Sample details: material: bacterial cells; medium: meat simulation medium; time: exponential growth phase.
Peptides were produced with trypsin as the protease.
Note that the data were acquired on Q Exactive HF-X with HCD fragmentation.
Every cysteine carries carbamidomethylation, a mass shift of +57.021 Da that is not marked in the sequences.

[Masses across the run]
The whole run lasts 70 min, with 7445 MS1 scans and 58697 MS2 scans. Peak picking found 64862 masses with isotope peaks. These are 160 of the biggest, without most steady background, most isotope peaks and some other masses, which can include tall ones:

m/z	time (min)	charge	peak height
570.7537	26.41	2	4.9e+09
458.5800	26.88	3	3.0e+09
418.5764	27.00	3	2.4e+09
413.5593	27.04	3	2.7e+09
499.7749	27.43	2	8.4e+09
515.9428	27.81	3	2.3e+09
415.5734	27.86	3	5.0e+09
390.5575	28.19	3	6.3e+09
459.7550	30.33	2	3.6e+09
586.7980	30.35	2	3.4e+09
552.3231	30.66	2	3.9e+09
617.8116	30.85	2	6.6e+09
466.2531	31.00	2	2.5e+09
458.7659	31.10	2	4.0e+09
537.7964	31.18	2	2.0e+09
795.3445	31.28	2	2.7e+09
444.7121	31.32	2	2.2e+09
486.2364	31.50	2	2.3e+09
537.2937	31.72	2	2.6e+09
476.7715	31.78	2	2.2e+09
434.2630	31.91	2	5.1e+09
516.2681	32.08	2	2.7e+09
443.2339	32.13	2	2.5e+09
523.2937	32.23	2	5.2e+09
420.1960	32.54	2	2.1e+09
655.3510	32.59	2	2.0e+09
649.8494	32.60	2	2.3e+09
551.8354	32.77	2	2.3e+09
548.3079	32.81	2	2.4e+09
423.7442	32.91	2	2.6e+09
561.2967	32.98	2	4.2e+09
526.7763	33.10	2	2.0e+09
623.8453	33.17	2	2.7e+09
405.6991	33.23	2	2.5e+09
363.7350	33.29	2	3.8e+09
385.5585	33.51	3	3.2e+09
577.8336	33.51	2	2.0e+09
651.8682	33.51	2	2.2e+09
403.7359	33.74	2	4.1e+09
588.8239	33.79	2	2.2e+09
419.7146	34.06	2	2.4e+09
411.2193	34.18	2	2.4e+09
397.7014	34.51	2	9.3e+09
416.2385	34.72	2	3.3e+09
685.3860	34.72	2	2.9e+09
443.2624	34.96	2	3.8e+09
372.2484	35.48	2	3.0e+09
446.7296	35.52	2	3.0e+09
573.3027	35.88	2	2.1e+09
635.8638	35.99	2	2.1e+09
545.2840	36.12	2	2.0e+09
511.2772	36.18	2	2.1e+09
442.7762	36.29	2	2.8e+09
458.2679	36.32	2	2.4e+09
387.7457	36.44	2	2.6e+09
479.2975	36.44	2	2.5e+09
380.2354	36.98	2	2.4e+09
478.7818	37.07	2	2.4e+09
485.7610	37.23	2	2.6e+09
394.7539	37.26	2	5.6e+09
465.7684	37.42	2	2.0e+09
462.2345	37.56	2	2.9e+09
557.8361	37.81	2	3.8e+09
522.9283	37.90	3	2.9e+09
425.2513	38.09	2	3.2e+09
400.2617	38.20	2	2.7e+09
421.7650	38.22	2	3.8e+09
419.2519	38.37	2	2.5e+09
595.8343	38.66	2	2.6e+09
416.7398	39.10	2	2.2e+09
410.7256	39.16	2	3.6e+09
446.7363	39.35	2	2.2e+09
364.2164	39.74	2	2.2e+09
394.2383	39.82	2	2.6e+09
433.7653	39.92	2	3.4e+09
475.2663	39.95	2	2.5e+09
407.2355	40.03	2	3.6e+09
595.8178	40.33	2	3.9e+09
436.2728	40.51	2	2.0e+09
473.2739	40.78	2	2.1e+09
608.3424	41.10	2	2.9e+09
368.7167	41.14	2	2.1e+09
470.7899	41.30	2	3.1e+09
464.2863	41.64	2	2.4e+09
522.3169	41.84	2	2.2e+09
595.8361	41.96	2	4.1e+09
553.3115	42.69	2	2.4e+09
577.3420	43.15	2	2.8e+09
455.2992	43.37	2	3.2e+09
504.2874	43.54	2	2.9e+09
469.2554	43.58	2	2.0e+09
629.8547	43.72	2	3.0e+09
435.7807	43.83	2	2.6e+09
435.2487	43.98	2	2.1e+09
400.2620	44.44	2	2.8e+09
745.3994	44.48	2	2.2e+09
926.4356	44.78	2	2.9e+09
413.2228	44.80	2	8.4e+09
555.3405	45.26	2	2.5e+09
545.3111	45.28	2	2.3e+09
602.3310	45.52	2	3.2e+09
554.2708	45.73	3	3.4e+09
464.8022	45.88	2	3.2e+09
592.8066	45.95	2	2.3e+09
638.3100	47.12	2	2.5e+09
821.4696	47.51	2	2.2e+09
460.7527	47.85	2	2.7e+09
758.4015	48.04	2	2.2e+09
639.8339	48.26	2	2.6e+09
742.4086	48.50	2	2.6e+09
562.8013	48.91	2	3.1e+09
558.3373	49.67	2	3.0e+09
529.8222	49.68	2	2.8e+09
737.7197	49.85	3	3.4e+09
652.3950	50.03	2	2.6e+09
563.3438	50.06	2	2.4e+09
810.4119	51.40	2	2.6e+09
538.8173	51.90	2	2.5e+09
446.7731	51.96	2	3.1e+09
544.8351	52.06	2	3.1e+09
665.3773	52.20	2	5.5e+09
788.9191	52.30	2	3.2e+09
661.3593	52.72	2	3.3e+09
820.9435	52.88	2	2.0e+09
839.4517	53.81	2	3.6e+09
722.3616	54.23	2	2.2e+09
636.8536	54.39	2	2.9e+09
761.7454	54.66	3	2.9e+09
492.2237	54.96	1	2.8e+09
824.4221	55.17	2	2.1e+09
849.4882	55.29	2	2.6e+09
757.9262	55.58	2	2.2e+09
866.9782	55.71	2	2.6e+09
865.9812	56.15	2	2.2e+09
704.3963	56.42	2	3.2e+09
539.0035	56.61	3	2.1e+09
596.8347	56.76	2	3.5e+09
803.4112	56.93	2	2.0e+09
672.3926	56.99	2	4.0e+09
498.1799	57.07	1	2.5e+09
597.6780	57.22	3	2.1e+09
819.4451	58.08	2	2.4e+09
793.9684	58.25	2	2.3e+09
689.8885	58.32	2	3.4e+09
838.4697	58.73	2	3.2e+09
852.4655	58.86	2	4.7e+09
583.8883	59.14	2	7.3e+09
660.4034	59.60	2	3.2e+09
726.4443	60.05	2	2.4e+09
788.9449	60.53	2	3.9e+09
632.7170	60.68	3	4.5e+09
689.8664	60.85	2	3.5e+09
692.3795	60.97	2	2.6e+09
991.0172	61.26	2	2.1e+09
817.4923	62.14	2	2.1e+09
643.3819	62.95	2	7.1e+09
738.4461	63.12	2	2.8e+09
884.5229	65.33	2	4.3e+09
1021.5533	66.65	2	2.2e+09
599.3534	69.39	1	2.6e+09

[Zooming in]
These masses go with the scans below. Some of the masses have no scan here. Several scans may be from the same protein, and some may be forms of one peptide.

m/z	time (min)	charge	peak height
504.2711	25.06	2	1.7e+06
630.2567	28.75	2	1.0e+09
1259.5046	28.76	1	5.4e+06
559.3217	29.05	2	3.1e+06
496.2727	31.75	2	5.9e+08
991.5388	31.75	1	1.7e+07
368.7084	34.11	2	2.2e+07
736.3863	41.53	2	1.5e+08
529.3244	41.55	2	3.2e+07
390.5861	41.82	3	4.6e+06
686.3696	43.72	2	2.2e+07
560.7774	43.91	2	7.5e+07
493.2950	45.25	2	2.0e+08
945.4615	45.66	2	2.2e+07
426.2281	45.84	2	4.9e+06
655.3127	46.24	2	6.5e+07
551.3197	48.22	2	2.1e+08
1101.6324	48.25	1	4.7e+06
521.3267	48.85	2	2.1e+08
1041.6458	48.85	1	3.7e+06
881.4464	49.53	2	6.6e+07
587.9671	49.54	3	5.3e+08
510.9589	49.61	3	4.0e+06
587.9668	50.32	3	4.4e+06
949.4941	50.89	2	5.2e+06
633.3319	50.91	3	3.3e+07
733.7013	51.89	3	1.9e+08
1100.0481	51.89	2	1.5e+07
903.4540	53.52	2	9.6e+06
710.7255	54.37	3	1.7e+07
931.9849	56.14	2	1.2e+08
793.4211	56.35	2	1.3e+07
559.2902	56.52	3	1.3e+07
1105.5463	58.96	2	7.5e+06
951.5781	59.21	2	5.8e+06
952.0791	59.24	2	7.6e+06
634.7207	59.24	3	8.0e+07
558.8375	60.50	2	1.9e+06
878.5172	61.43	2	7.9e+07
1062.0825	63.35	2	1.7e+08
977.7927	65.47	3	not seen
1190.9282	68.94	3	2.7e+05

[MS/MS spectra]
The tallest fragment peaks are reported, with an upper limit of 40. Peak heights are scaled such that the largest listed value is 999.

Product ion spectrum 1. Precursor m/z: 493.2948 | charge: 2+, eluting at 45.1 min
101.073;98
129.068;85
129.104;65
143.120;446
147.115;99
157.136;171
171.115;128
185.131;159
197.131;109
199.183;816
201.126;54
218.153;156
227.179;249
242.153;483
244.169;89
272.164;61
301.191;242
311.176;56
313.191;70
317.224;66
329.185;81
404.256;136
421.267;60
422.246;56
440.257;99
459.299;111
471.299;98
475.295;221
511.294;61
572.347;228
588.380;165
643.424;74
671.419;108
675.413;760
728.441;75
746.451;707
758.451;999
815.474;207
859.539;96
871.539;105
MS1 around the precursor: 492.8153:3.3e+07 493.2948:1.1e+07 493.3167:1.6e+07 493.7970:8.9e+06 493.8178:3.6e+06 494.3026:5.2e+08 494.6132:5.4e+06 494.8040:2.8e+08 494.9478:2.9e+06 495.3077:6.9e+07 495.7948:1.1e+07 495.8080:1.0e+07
Peptide: GLGDAILQAK (99%)
Protein: UTP--glucose-1-phosphate uridylyltransferase (galU, A0A1D2LPG8)
Labelled peaks: 147.115 y(1); 218.153 y(2); 459.299 y(4); 643.424 y(6); 758.451 y(7); 815.474 y(8); 171.115 b(2); 129.104 y(1)-18; 201.126 y(2)-17; 329.185 y(3)-17; 143.120 a(2); 313.191 int. LQA; 101.073 Imm-Q
Another precursor seems to contribute: LLSVTGIGPK (2+, m/z 492.82): 227.179 b(2); 244.169 y(2); 301.191 y(3); 471.299 y(5); 572.347 y(6); 671.419 y(7); 871.539 y(9)

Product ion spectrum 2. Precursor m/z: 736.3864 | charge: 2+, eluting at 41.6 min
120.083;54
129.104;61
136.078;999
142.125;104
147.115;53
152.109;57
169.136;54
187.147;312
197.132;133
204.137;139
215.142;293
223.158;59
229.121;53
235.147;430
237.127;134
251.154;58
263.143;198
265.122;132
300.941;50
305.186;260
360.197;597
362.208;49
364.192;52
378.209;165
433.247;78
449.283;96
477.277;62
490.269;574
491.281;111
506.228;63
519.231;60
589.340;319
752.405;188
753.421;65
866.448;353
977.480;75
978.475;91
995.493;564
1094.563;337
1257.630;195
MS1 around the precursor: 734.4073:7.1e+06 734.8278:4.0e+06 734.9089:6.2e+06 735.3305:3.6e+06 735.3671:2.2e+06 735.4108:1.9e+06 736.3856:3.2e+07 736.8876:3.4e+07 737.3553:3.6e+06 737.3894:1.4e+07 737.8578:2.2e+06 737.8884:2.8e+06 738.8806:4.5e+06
Peptide: LTYVENYVGQTGK (99%)
Protein: Fe-S cluster assembly protein SufD (sufD, A0A1D2LDN5)
Labelled peaks: 147.115 y(1); 204.137 y(2); 305.186 y(3); 433.247 y(4); 490.269 y(5); 589.340 y(6); 752.405 y(7); 866.448 y(8); 995.493 y(9); 1094.563 y(10); 1257.630 y(11); 215.142 b(2); 378.209 b(3); 477.277 b(4); 129.104 y(1)-18; 977.480 y(9)-18; 978.475 y(9)-17; 197.132 b(2)-18; 360.197 b(3)-18; 187.147 a(2); 449.283 a(4); 229.121 int. VE; 235.147 int. YV-28; 237.127 int. TY-28; 263.143 int. YV; 265.122 int. TY; 364.192 int. TYV; 506.228 int. YVEN; 136.078 Imm-Y

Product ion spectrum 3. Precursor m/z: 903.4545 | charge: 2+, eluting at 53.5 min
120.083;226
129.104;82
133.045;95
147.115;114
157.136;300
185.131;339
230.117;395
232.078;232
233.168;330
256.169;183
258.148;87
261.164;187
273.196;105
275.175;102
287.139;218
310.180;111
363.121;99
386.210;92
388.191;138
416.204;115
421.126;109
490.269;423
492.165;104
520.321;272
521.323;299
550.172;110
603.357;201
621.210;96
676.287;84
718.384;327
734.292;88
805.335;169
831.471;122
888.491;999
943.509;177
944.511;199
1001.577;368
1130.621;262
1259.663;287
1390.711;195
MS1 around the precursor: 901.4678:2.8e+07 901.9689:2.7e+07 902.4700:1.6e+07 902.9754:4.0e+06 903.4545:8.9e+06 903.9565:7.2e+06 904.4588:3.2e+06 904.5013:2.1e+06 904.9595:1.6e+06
Peptide: AIACMEEIGIDISQQK (99%)
Protein: Arsenate reductase (arsC, A0A1D2LTF0)
Labelled peaks: 147.115 y(1); 275.175 y(2); 490.269 y(4); 603.357 y(5); 718.384 y(6); 831.471 y(7); 888.491 y(8); 1001.577 y(9); 1130.621 y(10); 1259.663 y(11); 1390.711 y(12); 185.131 b(2); 256.169 b(3); 416.204 b(4); 676.287 b(6); 805.335 b(7); 129.104 y(1)-18; 258.148 y(2)-17; 386.210 y(3)-17; 157.136 a(2); 232.078 int. AC; 363.121 int. ACM; 421.126 int. CME; 492.165 int. ACME; 550.172 int. CMEE; 133.045 Imm-C(cam)

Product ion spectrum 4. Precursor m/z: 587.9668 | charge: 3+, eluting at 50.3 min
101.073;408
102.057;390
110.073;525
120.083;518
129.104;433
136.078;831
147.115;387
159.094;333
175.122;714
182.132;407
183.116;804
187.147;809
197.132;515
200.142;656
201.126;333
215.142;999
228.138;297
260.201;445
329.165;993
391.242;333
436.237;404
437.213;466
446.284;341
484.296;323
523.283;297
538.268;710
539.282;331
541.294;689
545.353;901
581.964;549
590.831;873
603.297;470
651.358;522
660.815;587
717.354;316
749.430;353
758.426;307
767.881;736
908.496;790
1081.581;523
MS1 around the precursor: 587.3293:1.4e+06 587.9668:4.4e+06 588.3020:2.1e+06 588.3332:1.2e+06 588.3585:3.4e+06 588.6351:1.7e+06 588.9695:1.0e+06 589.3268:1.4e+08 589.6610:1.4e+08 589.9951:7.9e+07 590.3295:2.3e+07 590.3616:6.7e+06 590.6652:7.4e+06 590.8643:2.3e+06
Peptide: QVTLDCHGSLLTFDR (99%)
Protein: Component of the preprotein translocase (yajC, A0A291BVQ8)
Labelled peaks: 175.122 y(1); 538.268 y(4); 651.358 y(5); 908.496 y(8); 523.283 y(9)(2+); 603.297 y(10)(2+); 660.815 y(11)(2+); 717.354 y(12)(2+); 767.881 y(13)(2+); 228.138 b(2); 101.073 a(1); 200.142 a(2); 581.964 parent-18(3+); 183.116 int. VT-18; 187.147 int. TL-28; 197.132 int. TL-18; 201.126 int. VT; 215.142 int. TL; 110.073 Imm-H; 120.083 Imm-F

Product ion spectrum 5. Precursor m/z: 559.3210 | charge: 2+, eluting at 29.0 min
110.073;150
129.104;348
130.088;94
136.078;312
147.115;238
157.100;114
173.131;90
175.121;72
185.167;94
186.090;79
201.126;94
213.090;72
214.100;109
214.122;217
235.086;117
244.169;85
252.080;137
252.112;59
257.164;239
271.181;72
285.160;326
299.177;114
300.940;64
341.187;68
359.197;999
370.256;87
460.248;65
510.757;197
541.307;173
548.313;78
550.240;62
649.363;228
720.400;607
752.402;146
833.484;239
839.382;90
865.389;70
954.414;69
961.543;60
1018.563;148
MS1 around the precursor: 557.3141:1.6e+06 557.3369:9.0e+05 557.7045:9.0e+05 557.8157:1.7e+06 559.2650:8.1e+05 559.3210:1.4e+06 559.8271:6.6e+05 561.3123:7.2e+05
Peptide: VGGAIATTGAATK (99%)
Protein: Acetolactate synthase II (CNY62_05720, A0A1D2LGL8)
Labelled peaks: 147.115 y(1); 548.313 y(6); 649.363 y(7); 720.400 y(8); 833.484 y(9); 961.543 y(11); 1018.563 y(12); 157.100 b(2); 214.122 b(3); 285.160 b(4); 130.088 y(1)-17; 129.104 a(2); 257.164 a(4); 186.090 int. GGA; 299.177 int. GGAI

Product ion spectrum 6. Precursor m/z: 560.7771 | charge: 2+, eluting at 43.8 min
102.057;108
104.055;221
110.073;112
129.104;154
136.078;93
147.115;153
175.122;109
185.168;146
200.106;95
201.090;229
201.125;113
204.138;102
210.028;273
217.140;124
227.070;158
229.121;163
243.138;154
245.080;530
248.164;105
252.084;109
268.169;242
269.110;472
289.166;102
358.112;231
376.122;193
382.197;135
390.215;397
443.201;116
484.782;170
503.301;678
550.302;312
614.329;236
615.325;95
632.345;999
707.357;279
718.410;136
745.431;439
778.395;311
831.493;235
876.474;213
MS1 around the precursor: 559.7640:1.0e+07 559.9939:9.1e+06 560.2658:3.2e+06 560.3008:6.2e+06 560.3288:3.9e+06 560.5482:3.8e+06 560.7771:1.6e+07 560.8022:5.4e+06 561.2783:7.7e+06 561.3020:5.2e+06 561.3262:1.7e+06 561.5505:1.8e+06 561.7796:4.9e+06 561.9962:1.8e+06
Peptide: EDMLELTNR (99%)
Protein: Putative PitB transporter accessory protein (ykaA, A0A2X0QN62)
Labelled peaks: 175.122 y(1); 289.166 y(2); 390.215 y(3); 503.301 y(4); 632.345 y(5); 745.431 y(6); 876.474 y(7); 245.080 b(2); 376.122 b(3); 614.329 y(5)-18; 615.325 y(5)-17; 227.070 b(2)-18; 358.112 b(3)-18; 102.057 a(1); 243.138 int. LE; 104.055 Imm-M

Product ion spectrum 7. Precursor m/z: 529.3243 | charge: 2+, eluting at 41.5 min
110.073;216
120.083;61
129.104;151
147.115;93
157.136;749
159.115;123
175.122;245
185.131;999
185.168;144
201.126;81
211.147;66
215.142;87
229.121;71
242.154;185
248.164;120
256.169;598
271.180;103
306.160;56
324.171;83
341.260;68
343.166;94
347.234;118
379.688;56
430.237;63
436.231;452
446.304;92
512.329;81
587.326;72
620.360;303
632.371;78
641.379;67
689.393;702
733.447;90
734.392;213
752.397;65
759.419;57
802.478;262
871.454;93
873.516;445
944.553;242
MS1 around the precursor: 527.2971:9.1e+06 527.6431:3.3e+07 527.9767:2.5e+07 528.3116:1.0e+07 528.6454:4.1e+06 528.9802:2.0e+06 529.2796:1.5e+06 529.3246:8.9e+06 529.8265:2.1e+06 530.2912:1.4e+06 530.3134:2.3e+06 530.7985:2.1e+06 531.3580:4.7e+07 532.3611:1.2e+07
Peptide: IAALGADVVTK (99%)
Protein: Hydroxyacid dehydrogenase (CNY62_12065, A0A1D2LVK5)
Labelled peaks: 147.115 y(1); 248.164 y(2); 347.234 y(3); 446.304 y(4); 632.371 y(6); 689.393 y(7); 802.478 y(8); 873.516 y(9); 944.553 y(10); 185.131 b(2); 256.169 b(3); 129.104 y(1)-18; 157.136 a(2); 201.126 int. VT; 242.154 int. ALG; 343.166 int. GADV

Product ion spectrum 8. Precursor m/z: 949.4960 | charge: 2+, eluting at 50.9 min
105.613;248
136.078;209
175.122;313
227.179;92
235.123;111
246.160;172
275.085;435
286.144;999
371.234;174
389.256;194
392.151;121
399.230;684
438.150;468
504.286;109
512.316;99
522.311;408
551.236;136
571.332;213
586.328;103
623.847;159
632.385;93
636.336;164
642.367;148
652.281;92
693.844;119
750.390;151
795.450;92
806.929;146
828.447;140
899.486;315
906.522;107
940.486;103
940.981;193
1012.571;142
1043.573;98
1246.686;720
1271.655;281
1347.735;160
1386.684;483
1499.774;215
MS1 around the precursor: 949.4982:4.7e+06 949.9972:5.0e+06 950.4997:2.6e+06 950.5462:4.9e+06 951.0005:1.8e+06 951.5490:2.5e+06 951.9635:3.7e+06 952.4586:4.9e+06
Peptide: NCYLTPHIAWAPVEAR (90%)
Protein: Hydroxyacid dehydrogenase (CNY62_12065, A0A1D2LVK5)
Labelled peaks: 175.122 y(1); 246.160 y(2); 571.332 y(5); 642.367 y(6); 828.447 y(7); 899.486 y(8); 1012.571 y(9); 1246.686 y(11); 623.847 y(11)(2+); 1347.735 y(12); 275.085 b(2); 438.150 b(3); 551.236 b(4); 652.281 b(5); 940.486 parent-18(2+); 940.981 parent-17(2+); 136.078 Imm-Y
Another precursor seems to contribute: GDILIDGGNTFYKDTIR (2+, m/z 949.49): 286.144 b(3); 389.256 y(3); 399.230 b(4); 504.286 y(4); 512.316 b(5); 632.385 y(5); 795.450 y(6); 1043.573 y(8); 1271.655 y(11); 1386.684 y(12); 1499.774 y(13)

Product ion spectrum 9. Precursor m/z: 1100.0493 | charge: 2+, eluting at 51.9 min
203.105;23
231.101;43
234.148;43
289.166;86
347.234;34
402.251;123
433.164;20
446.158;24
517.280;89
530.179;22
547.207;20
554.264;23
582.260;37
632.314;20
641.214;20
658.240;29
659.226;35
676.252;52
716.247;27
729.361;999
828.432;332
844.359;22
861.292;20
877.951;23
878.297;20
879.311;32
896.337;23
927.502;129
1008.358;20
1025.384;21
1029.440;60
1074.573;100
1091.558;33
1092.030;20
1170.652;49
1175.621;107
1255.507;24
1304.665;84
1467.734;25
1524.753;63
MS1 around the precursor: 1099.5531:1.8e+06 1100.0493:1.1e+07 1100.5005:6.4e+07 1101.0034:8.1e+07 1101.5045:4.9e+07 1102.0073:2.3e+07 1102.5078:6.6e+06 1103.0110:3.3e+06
Peptide: SIEDHFDNAPELEQNLLSK (90%)
Protein: UTP--glucose-1-phosphate uridylyltransferase (galU, A0A1D2LPG8)
Labelled peaks: 234.148 y(2); 347.234 y(3); 1170.652 y(10); 877.951 y(15)(2+); 582.260 b(5); 844.359 b(7); 1029.440 b(9); 554.264 a(5)

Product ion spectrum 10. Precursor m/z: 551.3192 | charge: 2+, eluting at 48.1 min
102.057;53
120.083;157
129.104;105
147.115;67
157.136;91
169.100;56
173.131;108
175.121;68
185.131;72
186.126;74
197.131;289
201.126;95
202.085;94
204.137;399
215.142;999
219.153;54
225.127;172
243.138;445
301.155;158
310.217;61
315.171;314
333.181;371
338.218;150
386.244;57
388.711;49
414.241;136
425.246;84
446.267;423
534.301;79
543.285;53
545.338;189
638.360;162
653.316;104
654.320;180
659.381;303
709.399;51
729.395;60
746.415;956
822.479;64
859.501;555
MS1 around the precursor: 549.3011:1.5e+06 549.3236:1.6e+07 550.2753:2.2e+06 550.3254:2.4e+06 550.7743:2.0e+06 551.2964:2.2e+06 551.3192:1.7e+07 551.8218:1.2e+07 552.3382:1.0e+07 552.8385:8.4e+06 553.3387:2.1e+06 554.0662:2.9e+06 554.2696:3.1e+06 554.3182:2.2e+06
Peptide: ELLSNVIEGK (99%)
Protein: Fe-S cluster assembly protein SufD (sufD, A0A1D2LDN5)
Labelled peaks: 147.115 y(1); 204.137 y(2); 333.181 y(3); 446.267 y(4); 545.338 y(5); 659.381 y(6); 746.415 y(7); 859.501 y(8); 243.138 b(2); 129.104 y(1)-18; 186.126 y(2)-18; 315.171 y(3)-18; 729.395 y(7)-17; 225.127 b(2)-18; 425.246 b(4)-18; 638.360 b(6)-18; 102.057 a(1); 215.142 a(2); 173.131 int. LS-28; 201.126 int. LS; 202.085 int. SN; 301.155 int. SNV; 414.241 int. LSNV

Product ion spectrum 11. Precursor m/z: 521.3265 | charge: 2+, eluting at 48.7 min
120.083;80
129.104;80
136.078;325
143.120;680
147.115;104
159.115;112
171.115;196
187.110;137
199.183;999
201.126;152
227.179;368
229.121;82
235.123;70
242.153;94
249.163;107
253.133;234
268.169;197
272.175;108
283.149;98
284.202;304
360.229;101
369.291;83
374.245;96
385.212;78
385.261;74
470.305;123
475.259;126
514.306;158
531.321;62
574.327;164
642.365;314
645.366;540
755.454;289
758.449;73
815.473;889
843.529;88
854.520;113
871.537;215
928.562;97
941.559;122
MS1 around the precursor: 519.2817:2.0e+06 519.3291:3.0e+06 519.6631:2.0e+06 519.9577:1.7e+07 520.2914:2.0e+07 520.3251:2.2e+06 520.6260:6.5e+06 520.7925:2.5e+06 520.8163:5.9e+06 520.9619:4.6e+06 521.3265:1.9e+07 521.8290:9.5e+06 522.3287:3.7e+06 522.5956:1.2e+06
Peptide: LLGIAVDNVK (99%)
Protein: Hydroxyacid dehydrogenase (CNY62_12065, A0A1D2LVK5)
Labelled peaks: 147.115 y(1); 360.229 y(3); 475.259 y(4); 574.327 y(5); 645.366 y(6); 758.449 y(7); 815.473 y(8); 928.562 y(9); 227.179 b(2); 284.202 b(3); 129.104 y(1)-18; 199.183 a(2); 143.120 int. LG-28; 171.115 int. LG; 242.153 int. GIA
Another precursor seems to contribute: VSVLQELPR (2+, m/z 520.82): 187.110 b(2); 272.175 y(2); 385.261 y(3); 514.306 y(4); 642.365 y(5); 755.454 y(6); 854.520 y(7); 941.559 y(8)

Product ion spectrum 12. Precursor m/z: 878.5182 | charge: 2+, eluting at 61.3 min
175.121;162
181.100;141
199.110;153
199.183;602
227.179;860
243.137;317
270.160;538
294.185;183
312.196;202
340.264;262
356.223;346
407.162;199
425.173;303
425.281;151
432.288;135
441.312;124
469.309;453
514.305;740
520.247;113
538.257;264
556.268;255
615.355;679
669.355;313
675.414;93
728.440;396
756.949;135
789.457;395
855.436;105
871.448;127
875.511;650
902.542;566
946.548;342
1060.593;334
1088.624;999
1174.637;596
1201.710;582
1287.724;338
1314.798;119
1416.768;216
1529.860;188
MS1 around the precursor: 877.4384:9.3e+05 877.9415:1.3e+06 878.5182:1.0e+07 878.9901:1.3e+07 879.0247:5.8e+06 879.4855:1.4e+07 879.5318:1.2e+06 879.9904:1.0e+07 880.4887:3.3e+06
Peptide: IILELNNAFITPIER (99%)
Protein: Putative PitB transporter accessory protein (ykaA, A0A2X0QN62)
Labelled peaks: 175.121 y(1); 514.305 y(4); 615.355 y(5); 728.440 y(6); 875.511 y(7); 946.548 y(8); 1060.593 y(9); 1174.637 y(10); 1287.724 y(11); 1416.768 y(12); 1529.860 y(13); 227.179 b(2); 340.264 b(3); 469.309 b(4); 199.183 a(2); 441.312 a(4); 181.100 int. TP-18; 199.110 int. TP; 243.137 int. LE; 294.185 int. ITP-18; 312.196 int. ITP; 356.223 int. ILE; 425.281 int. ITPI

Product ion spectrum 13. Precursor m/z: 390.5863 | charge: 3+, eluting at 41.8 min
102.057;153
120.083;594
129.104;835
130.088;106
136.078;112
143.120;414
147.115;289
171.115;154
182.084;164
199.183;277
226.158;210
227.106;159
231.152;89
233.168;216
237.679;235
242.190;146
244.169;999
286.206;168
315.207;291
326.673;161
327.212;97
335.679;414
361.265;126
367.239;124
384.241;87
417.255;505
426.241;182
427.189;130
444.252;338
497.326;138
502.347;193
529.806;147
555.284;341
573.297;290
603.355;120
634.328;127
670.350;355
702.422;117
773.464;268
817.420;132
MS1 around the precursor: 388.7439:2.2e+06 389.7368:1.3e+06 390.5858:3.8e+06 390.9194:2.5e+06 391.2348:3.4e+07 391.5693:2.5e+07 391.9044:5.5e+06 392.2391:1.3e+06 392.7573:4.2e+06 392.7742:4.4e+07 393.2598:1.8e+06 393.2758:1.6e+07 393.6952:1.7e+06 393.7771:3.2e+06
Against scan 11, the neutral mass is about 128.10 Da heavier. Recurring here: that scan's y(1). Shifted by that mass: that scan's y(4) to 603.355 (y(5) here), y(5) to 702.422 (y(6) here), y(6) to 773.464 (y(7) here).
Peptide: LLGIAVDNVKK (90%)
Protein: Hydroxyacid dehydrogenase (CNY62_12065, A0A1D2LVK5)
Labelled peaks: 147.115 y(1); 603.355 y(5); 702.422 y(6); 773.464 y(7); 130.088 y(1)-17; 199.183 a(2)

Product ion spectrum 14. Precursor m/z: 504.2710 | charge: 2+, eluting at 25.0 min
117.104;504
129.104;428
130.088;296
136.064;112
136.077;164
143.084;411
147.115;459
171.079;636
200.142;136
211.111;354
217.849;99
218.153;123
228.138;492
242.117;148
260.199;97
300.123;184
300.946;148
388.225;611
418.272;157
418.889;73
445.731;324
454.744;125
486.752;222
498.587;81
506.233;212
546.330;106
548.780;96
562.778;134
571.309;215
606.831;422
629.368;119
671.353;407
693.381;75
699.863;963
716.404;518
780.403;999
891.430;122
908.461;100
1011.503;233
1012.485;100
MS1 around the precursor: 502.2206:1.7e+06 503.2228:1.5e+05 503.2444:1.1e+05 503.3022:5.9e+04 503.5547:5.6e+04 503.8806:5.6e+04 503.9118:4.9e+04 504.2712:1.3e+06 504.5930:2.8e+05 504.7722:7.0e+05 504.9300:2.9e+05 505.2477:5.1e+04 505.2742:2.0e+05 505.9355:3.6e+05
Peptide: VQSM(ox)QSALK (99%)
Protein: Component of the preprotein translocase (yajC, A0A291BVQ8)
Labelled peaks: 147.115 y(1); 260.199 y(2); 418.272 y(4); 546.330 y(5); 780.403 y(7); 908.461 y(8); 228.138 b(2); 129.104 y(1)-18; 130.088 y(1)-17; 629.368 y(6)-64; 716.404 y(7)-64; 891.430 y(8)-17; 445.731 y(8)-18(2+); 211.111 b(2)-17; 200.142 a(2)

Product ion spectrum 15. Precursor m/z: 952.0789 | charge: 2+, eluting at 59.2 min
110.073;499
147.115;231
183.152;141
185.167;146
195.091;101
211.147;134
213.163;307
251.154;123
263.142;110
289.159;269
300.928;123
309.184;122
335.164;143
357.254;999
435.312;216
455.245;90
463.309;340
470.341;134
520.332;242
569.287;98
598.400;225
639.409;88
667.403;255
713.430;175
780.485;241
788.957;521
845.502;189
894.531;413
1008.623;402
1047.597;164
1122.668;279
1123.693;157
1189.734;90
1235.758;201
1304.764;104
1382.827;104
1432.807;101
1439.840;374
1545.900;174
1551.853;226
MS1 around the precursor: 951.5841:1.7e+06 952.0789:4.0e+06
Peptide: LVIHGFLNPVVDQLPIK as its M+1 isotope (99%)
Protein: Fe-S cluster assembly protein SufD (sufD, A0A1D2LDN5)
Labelled peaks: 147.115 y(1); 357.254 y(3); 470.341 y(4); 598.400 y(5); 713.430 y(6); 1008.623 y(9); 1122.668 y(10); 1235.758 y(11); 1382.827 y(12); 1439.840 y(13); 788.957 y(14)(2+); 845.502 y(15)(2+); 213.163 b(2); 463.309 b(4); 520.332 b(5); 667.403 b(6); 780.485 b(7); 894.531 b(8); 1189.734 b(11); 1304.764 b(12); 1432.807 b(13); 1545.900 b(14); 185.167 a(2); 435.312 a(4); 639.409 a(6); 183.152 int. LP-28; 195.091 int. HG; 211.147 int. LP; 251.154 int. IH; 455.245 int. IHGF; 110.073 Imm-H

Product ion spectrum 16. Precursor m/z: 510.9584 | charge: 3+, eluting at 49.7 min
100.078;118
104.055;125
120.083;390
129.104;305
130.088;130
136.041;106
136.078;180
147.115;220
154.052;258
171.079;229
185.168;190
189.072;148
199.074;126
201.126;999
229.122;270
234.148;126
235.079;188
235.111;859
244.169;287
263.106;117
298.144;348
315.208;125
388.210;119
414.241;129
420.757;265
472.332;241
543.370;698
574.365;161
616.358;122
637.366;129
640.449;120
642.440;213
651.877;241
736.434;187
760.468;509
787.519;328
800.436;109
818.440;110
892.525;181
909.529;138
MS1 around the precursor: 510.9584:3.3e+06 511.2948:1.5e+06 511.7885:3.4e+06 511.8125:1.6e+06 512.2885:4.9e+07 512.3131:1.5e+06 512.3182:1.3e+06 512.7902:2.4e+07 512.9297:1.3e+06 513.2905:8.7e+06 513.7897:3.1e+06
Peptide: DLATALKENSELVK (90%)
Protein: Fe-S cluster assembly protein SufD (sufD, A0A1D2LDN5)
Labelled peaks: 147.115 y(1); 818.440 y(7); 616.358 y(11)(2+); 651.877 y(12)(2+); 229.122 b(2); 129.104 y(1)-18; 130.088 y(1)-17; 201.126 a(2)

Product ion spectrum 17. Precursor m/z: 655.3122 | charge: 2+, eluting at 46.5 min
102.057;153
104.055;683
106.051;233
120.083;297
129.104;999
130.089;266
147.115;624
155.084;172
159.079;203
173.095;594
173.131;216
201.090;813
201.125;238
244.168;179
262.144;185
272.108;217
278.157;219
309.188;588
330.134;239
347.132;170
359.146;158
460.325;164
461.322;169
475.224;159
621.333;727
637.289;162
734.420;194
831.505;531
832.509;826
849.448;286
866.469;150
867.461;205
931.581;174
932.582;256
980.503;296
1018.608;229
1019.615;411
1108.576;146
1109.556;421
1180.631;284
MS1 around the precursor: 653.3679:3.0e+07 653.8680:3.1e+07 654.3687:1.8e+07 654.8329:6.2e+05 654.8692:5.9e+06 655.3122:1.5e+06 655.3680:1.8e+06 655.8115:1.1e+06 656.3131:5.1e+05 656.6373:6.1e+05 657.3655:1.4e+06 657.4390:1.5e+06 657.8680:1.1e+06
Peptide: AEEMDLPYVDK (99%)
Protein: Fe-S cluster assembly protein SufD (sufD, A0A1D2LDN5)
Labelled peaks: 147.115 y(1); 262.144 y(2); 621.333 y(5); 734.420 y(6); 849.448 y(7); 201.090 b(2); 330.134 b(3); 129.104 y(1)-18; 130.089 y(1)-17; 173.095 a(2); 475.224 int. PYVD; 102.057 Imm-E; 104.055 Imm-M

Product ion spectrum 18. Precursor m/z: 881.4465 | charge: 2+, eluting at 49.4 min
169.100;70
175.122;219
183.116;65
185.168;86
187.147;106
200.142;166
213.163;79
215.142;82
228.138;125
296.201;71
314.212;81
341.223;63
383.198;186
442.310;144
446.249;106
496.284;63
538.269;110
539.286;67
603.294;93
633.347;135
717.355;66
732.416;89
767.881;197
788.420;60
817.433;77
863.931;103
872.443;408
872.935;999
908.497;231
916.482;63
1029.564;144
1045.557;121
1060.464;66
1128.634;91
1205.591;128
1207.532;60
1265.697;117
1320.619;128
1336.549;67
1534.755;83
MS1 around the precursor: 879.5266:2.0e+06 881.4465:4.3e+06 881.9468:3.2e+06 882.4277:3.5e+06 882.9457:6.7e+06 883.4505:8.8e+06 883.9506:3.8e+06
The same neutral mass as scan 4, at another charge. Recurring here: that scan's b(2), y(1), y(4), y(8), y(10)(2+), y(12)(2+) and y(13)(2+).
Peptide: QVTLDCHGSLLTFDR (99%)
Protein: Component of the preprotein translocase (yajC, A0A291BVQ8)
Labelled peaks: 175.122 y(1); 538.269 y(4); 908.497 y(8); 1045.557 y(9); 1205.591 y(10); 603.294 y(10)(2+); 1320.619 y(11); 717.355 y(12)(2+); 1534.755 y(13); 767.881 y(13)(2+); 228.138 b(2); 633.347 y(5)-18; 539.286 b(5)-18; 200.142 a(2); 872.443 parent-18(2+); 872.935 parent-17(2+); 187.147 int. TL-28; 215.142 int. TL; 296.201 int. VTL-18; 314.212 int. VTL

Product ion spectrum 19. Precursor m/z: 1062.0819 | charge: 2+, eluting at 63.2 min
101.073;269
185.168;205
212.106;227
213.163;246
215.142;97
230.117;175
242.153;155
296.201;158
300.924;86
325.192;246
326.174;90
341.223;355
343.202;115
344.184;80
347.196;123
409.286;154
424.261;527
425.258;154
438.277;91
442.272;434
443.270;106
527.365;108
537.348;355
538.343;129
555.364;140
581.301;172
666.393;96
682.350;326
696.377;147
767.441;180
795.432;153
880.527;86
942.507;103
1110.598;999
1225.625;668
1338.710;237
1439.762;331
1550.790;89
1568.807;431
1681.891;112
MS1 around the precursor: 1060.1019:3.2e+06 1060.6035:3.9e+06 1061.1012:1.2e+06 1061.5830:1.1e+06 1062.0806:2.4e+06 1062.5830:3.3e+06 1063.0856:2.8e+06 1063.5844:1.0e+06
Peptide: VLQTIETIDPAFITSFAEK (99%)
Protein: Fe-S cluster assembly protein SufD (sufD, A0A1D2LDN5)
Labelled peaks: 347.196 y(3); 581.301 y(5); 682.350 y(6); 795.432 y(7); 942.507 y(8); 1225.625 y(11); 1338.710 y(12); 1439.762 y(13); 1568.807 y(14); 1681.891 y(15); 213.163 b(2); 341.223 b(3); 442.272 b(4); 1550.790 y(14)-18; 424.261 b(4)-18; 537.348 b(5)-18; 666.393 b(6)-18; 767.441 b(7)-18; 880.527 b(8)-18; 185.168 a(2); 212.106 int. QT-18; 215.142 int. TI; 230.117 int. QT; 242.153 int. LQ; 325.192 int. LQT-18; 326.174 int. IDP; 343.202 int. LQT; 344.184 int. TIE; 101.073 Imm-Q

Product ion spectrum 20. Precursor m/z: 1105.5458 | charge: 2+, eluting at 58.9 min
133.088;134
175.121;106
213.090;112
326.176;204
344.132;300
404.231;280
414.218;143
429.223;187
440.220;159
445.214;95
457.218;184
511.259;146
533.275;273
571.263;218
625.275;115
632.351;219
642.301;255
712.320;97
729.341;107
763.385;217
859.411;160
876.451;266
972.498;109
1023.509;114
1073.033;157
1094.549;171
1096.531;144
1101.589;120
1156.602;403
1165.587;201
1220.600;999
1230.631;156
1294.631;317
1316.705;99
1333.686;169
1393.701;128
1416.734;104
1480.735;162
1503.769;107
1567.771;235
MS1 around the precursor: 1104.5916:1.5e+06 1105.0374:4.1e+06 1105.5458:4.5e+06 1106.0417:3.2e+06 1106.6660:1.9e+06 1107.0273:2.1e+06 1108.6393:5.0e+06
Peptide: no peptide assigned

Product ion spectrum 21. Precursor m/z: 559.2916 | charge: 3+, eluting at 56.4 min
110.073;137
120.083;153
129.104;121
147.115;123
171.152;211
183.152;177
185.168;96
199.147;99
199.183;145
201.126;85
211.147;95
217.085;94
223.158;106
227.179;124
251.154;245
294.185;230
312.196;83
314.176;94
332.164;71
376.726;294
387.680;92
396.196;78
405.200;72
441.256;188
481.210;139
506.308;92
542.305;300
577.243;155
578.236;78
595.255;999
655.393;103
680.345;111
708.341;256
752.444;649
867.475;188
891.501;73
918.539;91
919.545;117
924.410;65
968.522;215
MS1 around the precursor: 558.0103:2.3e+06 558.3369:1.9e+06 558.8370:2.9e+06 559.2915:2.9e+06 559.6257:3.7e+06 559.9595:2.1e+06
Peptide: HLN(deam)DNITDPITFFK (90%); HLNDN(deam)ITDPITFFK (5%)
These differ only in where the modification sits.
Protein: Putative PitB transporter accessory protein (ykaA, A0A2X0QN62)
Labelled peaks (best match): 147.115 y(1); 294.185 y(2); 441.256 y(3); 542.305 y(4); 655.393 y(5); 752.444 y(6); 376.726 y(6)(2+); 867.475 y(7); 968.522 y(8); 251.154 b(2); 481.210 b(4); 595.255 b(5); 708.341 b(6); 405.200 b(7)(2+); 924.410 b(8); 129.104 y(1)-18; 577.243 b(5)-18; 396.196 b(7)-18(2+); 223.158 a(2); 680.345 a(6); 183.152 int. PI-28; 211.147 int. PI; 217.085 int. TD; 312.196 int. PIT; 110.073 Imm-H; 120.083 Imm-F

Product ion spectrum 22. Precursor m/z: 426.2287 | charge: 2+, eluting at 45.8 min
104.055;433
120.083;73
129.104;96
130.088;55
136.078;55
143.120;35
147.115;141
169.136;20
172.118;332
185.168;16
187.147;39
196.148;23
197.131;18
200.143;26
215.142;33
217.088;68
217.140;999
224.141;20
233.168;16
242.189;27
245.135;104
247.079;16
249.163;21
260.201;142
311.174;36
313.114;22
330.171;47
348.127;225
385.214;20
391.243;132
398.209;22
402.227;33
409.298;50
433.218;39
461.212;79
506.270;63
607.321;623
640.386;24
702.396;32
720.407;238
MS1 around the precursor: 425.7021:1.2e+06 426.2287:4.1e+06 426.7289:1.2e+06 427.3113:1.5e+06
Peptide: MDTLLMK (60%)
Protein: Helix-turn-helix domain-containing protein (RAK27_14510, A0AAW9K558, Carnobacterium maltaromaticum), if the peptide is right
Labelled peaks: 147.115 y(1); 391.243 y(3); 720.407 y(6); 247.079 b(2); 348.127 b(3); 461.212 b(4); 129.104 y(1)-18; 130.088 y(1)-17; 702.396 y(6)-18; 433.218 a(4); 330.171 int. DTL; 104.055 Imm-M

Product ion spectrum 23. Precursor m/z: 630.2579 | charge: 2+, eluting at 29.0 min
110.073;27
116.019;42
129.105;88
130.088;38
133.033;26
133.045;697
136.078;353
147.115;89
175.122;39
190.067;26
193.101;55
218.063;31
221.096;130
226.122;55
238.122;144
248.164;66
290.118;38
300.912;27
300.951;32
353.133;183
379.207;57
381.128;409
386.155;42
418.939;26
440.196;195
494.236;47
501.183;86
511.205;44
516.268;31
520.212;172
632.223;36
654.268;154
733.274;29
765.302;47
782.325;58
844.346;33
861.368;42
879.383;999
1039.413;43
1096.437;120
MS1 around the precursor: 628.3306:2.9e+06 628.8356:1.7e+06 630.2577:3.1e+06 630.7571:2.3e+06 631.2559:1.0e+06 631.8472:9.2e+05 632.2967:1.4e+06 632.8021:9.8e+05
Peptide: YGCPQCDMTK (99%)
Protein: NrdH-redoxin (BTBSAS_210026, A0A1D2L9A2)
Labelled peaks: 147.115 y(1); 248.164 y(2); 379.207 y(3); 494.236 y(4); 654.268 y(5); 782.325 y(6); 879.383 y(7); 440.196 y(7)(2+); 1039.413 y(8); 520.212 y(8)(2+); 1096.437 y(9); 221.096 b(2); 381.128 b(3); 129.105 y(1)-18; 130.088 y(1)-17; 765.302 y(6)-17; 861.368 y(7)-18; 511.205 y(8)-18(2+); 193.101 a(2); 353.133 a(3); 190.067 int. GC-28; 218.063 int. GC; 226.122 int. PQ; 386.155 int. CPQ; 501.183 int. PQCD; 632.223 int. PQCDM; 733.274 int. PQCDMT; 133.045 Imm-C(cam); 136.078 Imm-Y

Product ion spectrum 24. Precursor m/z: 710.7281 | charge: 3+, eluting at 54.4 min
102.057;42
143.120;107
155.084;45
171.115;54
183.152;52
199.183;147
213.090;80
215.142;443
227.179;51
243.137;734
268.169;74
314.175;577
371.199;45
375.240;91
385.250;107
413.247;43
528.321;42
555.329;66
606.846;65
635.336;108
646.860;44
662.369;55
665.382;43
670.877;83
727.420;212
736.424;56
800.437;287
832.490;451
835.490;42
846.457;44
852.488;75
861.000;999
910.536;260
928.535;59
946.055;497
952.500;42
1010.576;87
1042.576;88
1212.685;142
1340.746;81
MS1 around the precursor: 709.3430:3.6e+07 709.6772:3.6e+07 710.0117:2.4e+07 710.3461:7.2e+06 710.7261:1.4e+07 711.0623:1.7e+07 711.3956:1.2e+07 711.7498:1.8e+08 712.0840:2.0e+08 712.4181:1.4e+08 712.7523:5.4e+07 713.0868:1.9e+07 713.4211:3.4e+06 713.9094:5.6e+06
Peptide: LLPDWNVESAGIVAHGINPK (90%)
Protein: Arsenate reductase (arsC, A0A1D2LTF0)
Labelled peaks: 528.321 y(5); 665.382 y(6); 736.424 y(7); 835.490 y(8); 646.860 y(13)(2+); 846.457 y(16)(2+); 952.500 y(18)(2+); 635.336 y(18)(3+); 227.179 b(2); 199.183 a(2); 102.057 Imm-E

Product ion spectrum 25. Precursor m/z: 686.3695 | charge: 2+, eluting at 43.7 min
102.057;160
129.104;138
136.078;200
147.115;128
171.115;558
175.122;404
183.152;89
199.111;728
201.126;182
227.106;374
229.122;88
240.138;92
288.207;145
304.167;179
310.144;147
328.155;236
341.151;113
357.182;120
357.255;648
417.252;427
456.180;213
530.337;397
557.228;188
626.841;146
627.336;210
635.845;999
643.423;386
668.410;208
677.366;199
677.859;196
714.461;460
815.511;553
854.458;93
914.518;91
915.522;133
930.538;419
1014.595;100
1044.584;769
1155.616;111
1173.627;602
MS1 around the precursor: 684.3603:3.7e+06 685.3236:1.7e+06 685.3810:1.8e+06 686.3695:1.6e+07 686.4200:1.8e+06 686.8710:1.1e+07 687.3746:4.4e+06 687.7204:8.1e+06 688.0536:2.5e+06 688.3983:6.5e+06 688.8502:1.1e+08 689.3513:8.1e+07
Peptide: TPENDTALIIER (99%)
Protein: Hydroxyacid dehydrogenase (CNY62_12065, A0A1D2LVK5)
Labelled peaks: 175.122 y(1); 304.167 y(2); 417.252 y(3); 530.337 y(4); 643.423 y(5); 714.461 y(6); 815.511 y(7); 930.538 y(8); 1044.584 y(9); 1173.627 y(10); 635.845 y(11)(2+); 199.111 b(2); 328.155 b(3); 557.228 b(5); 1155.616 y(10)-18; 626.841 y(11)-18(2+); 627.336 y(11)-17(2+); 310.144 b(3)-18; 171.115 a(2); 677.366 parent-18(2+); 677.859 parent-17(2+); 227.106 int. PE; 341.151 int. PEN; 456.180 int. PEND; 102.057 Imm-E

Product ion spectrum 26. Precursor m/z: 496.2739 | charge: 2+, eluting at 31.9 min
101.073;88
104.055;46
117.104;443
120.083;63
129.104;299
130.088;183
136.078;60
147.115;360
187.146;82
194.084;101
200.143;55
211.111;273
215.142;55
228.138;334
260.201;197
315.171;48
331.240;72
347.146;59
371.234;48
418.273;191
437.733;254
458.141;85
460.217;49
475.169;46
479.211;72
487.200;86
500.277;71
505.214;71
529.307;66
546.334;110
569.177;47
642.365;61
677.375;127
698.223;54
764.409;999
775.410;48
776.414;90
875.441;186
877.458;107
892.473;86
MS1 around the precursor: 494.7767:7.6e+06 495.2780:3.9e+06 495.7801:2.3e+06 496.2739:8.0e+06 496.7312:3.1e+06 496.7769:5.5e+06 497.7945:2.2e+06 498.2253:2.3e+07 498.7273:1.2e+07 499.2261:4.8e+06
Against scan 14, the neutral mass is about 15.99 Da lighter. Recurring here: scan 14's b(2), y(1), y(2), y(4) and y(5). Moved by the same mass: scan 14's y(7) to 764.409, y(8) to 892.473.
Peptide: VQSMQSALK (99%)
Protein: Component of the preprotein translocase (yajC, A0A291BVQ8)
Labelled peaks: 147.115 y(1); 260.201 y(2); 331.240 y(3); 418.273 y(4); 546.334 y(5); 677.375 y(6); 764.409 y(7); 892.473 y(8); 228.138 b(2); 315.171 b(3); 129.104 y(1)-18; 130.088 y(1)-17; 529.307 y(5)-17; 875.441 y(8)-17; 437.733 y(8)-18(2+); 211.111 b(2)-17; 200.143 a(2); 347.146 int. QSM; 101.073 Imm-Q; 104.055 Imm-M

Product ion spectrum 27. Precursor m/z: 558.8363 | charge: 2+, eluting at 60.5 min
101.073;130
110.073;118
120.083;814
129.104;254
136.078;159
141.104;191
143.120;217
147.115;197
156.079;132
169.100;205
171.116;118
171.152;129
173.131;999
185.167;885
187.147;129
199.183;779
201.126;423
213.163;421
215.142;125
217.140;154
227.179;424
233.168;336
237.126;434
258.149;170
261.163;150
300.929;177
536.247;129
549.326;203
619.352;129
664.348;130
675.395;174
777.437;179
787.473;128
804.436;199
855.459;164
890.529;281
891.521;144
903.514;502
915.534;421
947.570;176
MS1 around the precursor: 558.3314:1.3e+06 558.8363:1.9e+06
Peptide: unidentified

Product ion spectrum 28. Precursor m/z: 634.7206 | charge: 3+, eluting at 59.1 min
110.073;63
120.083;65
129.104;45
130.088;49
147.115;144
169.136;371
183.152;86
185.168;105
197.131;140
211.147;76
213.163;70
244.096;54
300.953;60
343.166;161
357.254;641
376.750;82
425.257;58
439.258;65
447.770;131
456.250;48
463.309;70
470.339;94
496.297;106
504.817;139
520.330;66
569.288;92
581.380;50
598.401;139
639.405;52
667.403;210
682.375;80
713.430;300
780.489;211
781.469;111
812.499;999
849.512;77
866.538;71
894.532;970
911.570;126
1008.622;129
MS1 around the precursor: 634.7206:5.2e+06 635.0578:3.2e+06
Peptide: LVIHGFLNPVVDQLPIK (99%)
Protein: Fe-S cluster assembly protein SufD (sufD, A0A1D2LDN5)
Labelled peaks: 147.115 y(1); 357.254 y(3); 470.339 y(4); 598.401 y(5); 713.430 y(6); 812.499 y(7); 911.570 y(8); 1008.622 y(9); 504.817 y(9)(2+); 213.163 b(2); 463.309 b(4); 520.330 b(5); 667.403 b(6); 780.489 b(7); 894.532 b(8); 447.770 b(8)(2+); 496.297 b(9)(2+); 129.104 y(1)-18; 130.088 y(1)-17; 439.258 b(8)-17(2+); 185.168 a(2); 639.405 a(6); 866.538 a(8); 169.136 int. PV-28; 183.152 int. LP-28; 197.131 int. PV; 211.147 int. LP; 244.096 int. DQ; 343.166 int. VDQ; 456.250 int. VDQL; 110.073 Imm-H; 120.083 Imm-F

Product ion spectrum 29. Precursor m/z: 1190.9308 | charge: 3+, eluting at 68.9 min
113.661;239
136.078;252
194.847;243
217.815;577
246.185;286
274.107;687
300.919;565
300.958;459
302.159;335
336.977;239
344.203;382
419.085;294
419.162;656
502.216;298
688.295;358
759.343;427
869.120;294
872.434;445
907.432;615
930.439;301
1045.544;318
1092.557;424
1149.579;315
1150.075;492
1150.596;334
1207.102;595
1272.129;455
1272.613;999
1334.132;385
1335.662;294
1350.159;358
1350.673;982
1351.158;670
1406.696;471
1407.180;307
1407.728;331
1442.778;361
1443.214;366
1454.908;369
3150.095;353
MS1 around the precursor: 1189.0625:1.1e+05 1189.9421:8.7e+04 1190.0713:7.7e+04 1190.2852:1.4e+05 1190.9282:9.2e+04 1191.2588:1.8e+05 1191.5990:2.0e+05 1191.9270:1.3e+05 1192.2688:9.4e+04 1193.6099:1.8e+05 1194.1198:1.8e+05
Peptide: DASLDWALGVMNNGNTVINHLTN(deam)LVGNNSSSDVK (75%)
Protein: Fe-S cluster assembly protein SufD (sufD, A0A1D2LDN5), if the peptide is right
Labelled peaks: 246.185 y(2); 907.432 y(9); 1335.662 y(13); 1092.557 y(21)(2+); 1149.579 y(22)(2+); 1272.129 y(24)(2+); 1350.159 y(26)(2+); 1406.696 y(27)(2+); 274.107 b(3); 502.216 b(5); 688.295 b(6); 759.343 b(7); 872.434 b(8); 1150.075 y(22)(2+) 13C

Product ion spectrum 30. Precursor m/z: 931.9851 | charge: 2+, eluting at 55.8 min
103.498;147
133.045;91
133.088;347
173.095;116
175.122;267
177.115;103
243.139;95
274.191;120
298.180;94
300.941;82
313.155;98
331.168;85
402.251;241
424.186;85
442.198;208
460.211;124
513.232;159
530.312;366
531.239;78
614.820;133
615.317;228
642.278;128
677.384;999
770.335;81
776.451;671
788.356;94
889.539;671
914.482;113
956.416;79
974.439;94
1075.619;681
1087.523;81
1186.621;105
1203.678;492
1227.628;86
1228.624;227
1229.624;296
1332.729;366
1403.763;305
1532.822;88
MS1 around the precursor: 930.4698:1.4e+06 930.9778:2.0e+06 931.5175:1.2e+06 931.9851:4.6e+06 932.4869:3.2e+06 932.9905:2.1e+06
Peptide: ATGTEAEQWLVFQQVR (99%)
Protein: Arsenate reductase (arsC, A0A1D2LTF0)
Labelled peaks: 175.122 y(1); 274.191 y(2); 402.251 y(3); 530.312 y(4); 677.384 y(5); 776.451 y(6); 889.539 y(7); 1075.619 y(8); 1203.678 y(9); 1332.729 y(10); 1403.763 y(11); 1532.822 y(12); 173.095 b(2); 331.168 b(4); 460.211 b(5); 788.356 b(8); 974.439 b(9); 1087.523 b(10); 313.155 b(4)-18; 442.198 b(5)-18; 513.232 b(6)-18; 642.278 b(7)-18; 770.335 b(8)-18; 956.416 b(9)-18

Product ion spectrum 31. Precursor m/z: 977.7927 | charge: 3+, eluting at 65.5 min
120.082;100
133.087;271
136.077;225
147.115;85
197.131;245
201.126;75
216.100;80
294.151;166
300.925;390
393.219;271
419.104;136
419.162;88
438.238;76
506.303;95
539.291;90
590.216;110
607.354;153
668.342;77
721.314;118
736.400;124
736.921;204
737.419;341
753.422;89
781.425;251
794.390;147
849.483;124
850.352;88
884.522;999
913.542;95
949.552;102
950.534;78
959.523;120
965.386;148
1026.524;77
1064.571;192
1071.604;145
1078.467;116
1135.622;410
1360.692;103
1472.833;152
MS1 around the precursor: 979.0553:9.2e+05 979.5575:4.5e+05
Peptide: EAYEDLEDIADGCQSVANTLETIVM(ox)K as its M+1 isotope (80%); EAYEDLEDIADGCQ(deam)SVANTLETIVM(ox)K (20%)
The extra dalton could be deamidation or an isotope peak.
Protein: Putative PitB transporter accessory protein (ykaA, A0A2X0QN62)
Labelled peaks (best match): 147.115 y(1); 294.151 y(2); 393.219 y(3); 506.303 y(4); 607.354 y(5); 736.400 y(6); 849.483 y(7); 950.534 y(8); 1064.571 y(9); 1135.622 y(10); 721.314 b(6); 850.352 b(7); 965.386 b(8); 1078.467 b(9); 590.216 b(5)-18; 136.077 Imm-Y

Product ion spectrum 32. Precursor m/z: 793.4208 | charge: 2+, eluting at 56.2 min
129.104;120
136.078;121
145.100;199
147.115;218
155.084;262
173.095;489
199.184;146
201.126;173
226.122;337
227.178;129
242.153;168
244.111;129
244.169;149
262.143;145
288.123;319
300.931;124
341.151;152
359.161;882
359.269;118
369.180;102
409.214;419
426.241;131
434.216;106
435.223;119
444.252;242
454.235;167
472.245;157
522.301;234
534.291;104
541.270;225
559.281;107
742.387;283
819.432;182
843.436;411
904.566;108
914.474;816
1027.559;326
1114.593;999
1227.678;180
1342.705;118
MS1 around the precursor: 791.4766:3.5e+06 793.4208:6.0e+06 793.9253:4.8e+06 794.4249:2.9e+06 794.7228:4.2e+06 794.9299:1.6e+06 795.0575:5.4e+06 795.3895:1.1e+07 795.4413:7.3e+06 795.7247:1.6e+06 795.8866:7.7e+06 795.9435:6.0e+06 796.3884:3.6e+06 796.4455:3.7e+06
Peptide: ATADISIATGYIFDK (99%)
Protein: Putative PitB transporter accessory protein (ykaA, A0A2X0QN62)
Labelled peaks: 147.115 y(1); 262.143 y(2); 409.214 y(3); 522.301 y(4); 742.387 y(6); 843.436 y(7); 914.474 y(8); 1027.559 y(9); 1114.593 y(10); 1227.678 y(11); 1342.705 y(12); 173.095 b(2); 359.161 b(4); 472.245 b(5); 559.281 b(6); 129.104 y(1)-18; 155.084 b(2)-18; 226.122 b(3)-18; 341.151 b(4)-18; 454.235 b(5)-18; 541.270 b(6)-18; 145.100 a(2); 444.252 a(5); 201.126 int. IS; 288.123 int. TAD; 136.078 Imm-Y

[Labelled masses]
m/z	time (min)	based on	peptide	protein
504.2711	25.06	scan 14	VQSM(ox)QSALK	yajC
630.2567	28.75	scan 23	YGCPQCDMTK	NrdH-redoxin (A0A1D2L9A2)
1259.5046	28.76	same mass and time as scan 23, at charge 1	YGCPQCDMTK	NrdH-redoxin (A0A1D2L9A2)
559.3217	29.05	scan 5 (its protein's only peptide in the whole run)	VGGAIATTGAATK	Acetolactate synthase II (A0A1D2LGL8) (rests on one peptide)
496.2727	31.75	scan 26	VQSMQSALK	yajC
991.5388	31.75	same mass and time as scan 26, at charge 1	VQSMQSALK	yajC
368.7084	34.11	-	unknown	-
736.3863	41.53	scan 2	LTYVENYVGQTGK	sufD
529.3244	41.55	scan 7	IAALGADVVTK	Hydroxyacid dehydrogenase (A0A1D2LVK5)
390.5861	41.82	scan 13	LLGIAVDNVKK	Hydroxyacid dehydrogenase (A0A1D2LVK5)
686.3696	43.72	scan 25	TPENDTALIIER	Hydroxyacid dehydrogenase (A0A1D2LVK5)
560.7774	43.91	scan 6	EDMLELTNR	ykaA
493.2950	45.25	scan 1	GLGDAILQAK	galU
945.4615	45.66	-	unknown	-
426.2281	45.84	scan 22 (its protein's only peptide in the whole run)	MDTLLMK (uncertain)	Helix-turn-helix domain-containing protein (A0AAW9K558), if the peptide is right (rests on one peptide)
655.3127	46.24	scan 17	AEEMDLPYVDK	sufD
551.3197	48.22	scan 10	ELLSNVIEGK	sufD
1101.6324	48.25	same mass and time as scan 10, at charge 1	ELLSNVIEGK	sufD
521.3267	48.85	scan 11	LLGIAVDNVK	Hydroxyacid dehydrogenase (A0A1D2LVK5)
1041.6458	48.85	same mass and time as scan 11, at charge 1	LLGIAVDNVK	Hydroxyacid dehydrogenase (A0A1D2LVK5)
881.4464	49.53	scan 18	QVTLDCHGSLLTFDR	yajC
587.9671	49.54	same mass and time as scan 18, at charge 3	QVTLDCHGSLLTFDR	yajC
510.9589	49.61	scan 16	DLATALKENSELVK	sufD
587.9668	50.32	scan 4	QVTLDCHGSLLTFDR	yajC
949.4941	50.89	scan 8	NCYLTPHIAWAPVEAR	Hydroxyacid dehydrogenase (A0A1D2LVK5)
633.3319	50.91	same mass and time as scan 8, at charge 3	NCYLTPHIAWAPVEAR	Hydroxyacid dehydrogenase (A0A1D2LVK5)
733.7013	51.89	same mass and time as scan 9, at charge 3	SIEDHFDNAPELEQNLLSK	galU
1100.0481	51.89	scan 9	SIEDHFDNAPELEQNLLSK	galU
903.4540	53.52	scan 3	AIACMEEIGIDISQQK	arsC
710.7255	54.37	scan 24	LLPDWNVESAGIVAHGINPK	arsC
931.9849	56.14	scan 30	ATGTEAEQWLVFQQVR	arsC
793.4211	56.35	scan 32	ATADISIATGYIFDK	ykaA
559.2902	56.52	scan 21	HLN(deam)DNITDPITFFK (site uncertain)	ykaA
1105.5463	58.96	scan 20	unknown	-
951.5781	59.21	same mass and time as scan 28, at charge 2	LVIHGFLNPVVDQLPIK	sufD
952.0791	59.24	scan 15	LVIHGFLNPVVDQLPIK as its M+1 isotope	sufD
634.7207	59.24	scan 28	LVIHGFLNPVVDQLPIK	sufD
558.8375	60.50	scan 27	unknown	-
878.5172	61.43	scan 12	IILELNNAFITPIER	ykaA
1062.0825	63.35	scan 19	VLQTIETIDPAFITSFAEK	sufD
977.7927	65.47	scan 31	EAYEDLEDIADGCQSVANTLETIVM(ox)K as its M+1 isotope (uncertain)	ykaA
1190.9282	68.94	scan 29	DASLDWALGVMNNGNTVINHLTN(deam)LVGNNSSSDVK (uncertain)	sufD, if the peptide is right

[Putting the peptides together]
- Scans 1 and 9: 2 peptides of UTP--glucose-1-phosphate uridylyltransferase (galU, A0A1D2LPG8). These scans cover residues 62-80 and 107-116 of its 291 residues.
- Scans 2, 10, 15, 16, 17, 19 and 28: 6 peptides of Fe-S cluster assembly protein SufD (sufD, A0A1D2LDN5). These scans cover residues 2-20, 38-48, 117-130, 198-210, 404-420 and 424-433 of its 436 residues. Scan 29 may belong here too.
- Scans 3, 24 and 30: 3 peptides of Arsenate reductase (arsC, A0A1D2LTF0). These scans cover residues 27-62 and 108-123 of its 138 residues.
- Scans 4, 14, 18 and 26: 2 peptides of Component of the preprotein translocase (yajC, A0A291BVQ8). These scans cover residues 29-37 and 59-73 of its 96 residues.
- Scans 6, 12, 21, 31 and 32: 5 peptides of Putative PitB transporter accessory protein (ykaA, A0A2X0QN62). These scans cover residues 60-83, 120-134, 163-176 and 179-204 of its 206 residues.
- Scans 7, 8, 11, 13 and 25: 5 peptides of Hydroxyacid dehydrogenase (CNY62_12065, A0A1D2LVK5). These scans cover residues 33-44, 257-267, 281-296 and 299-309 of its 321 residues.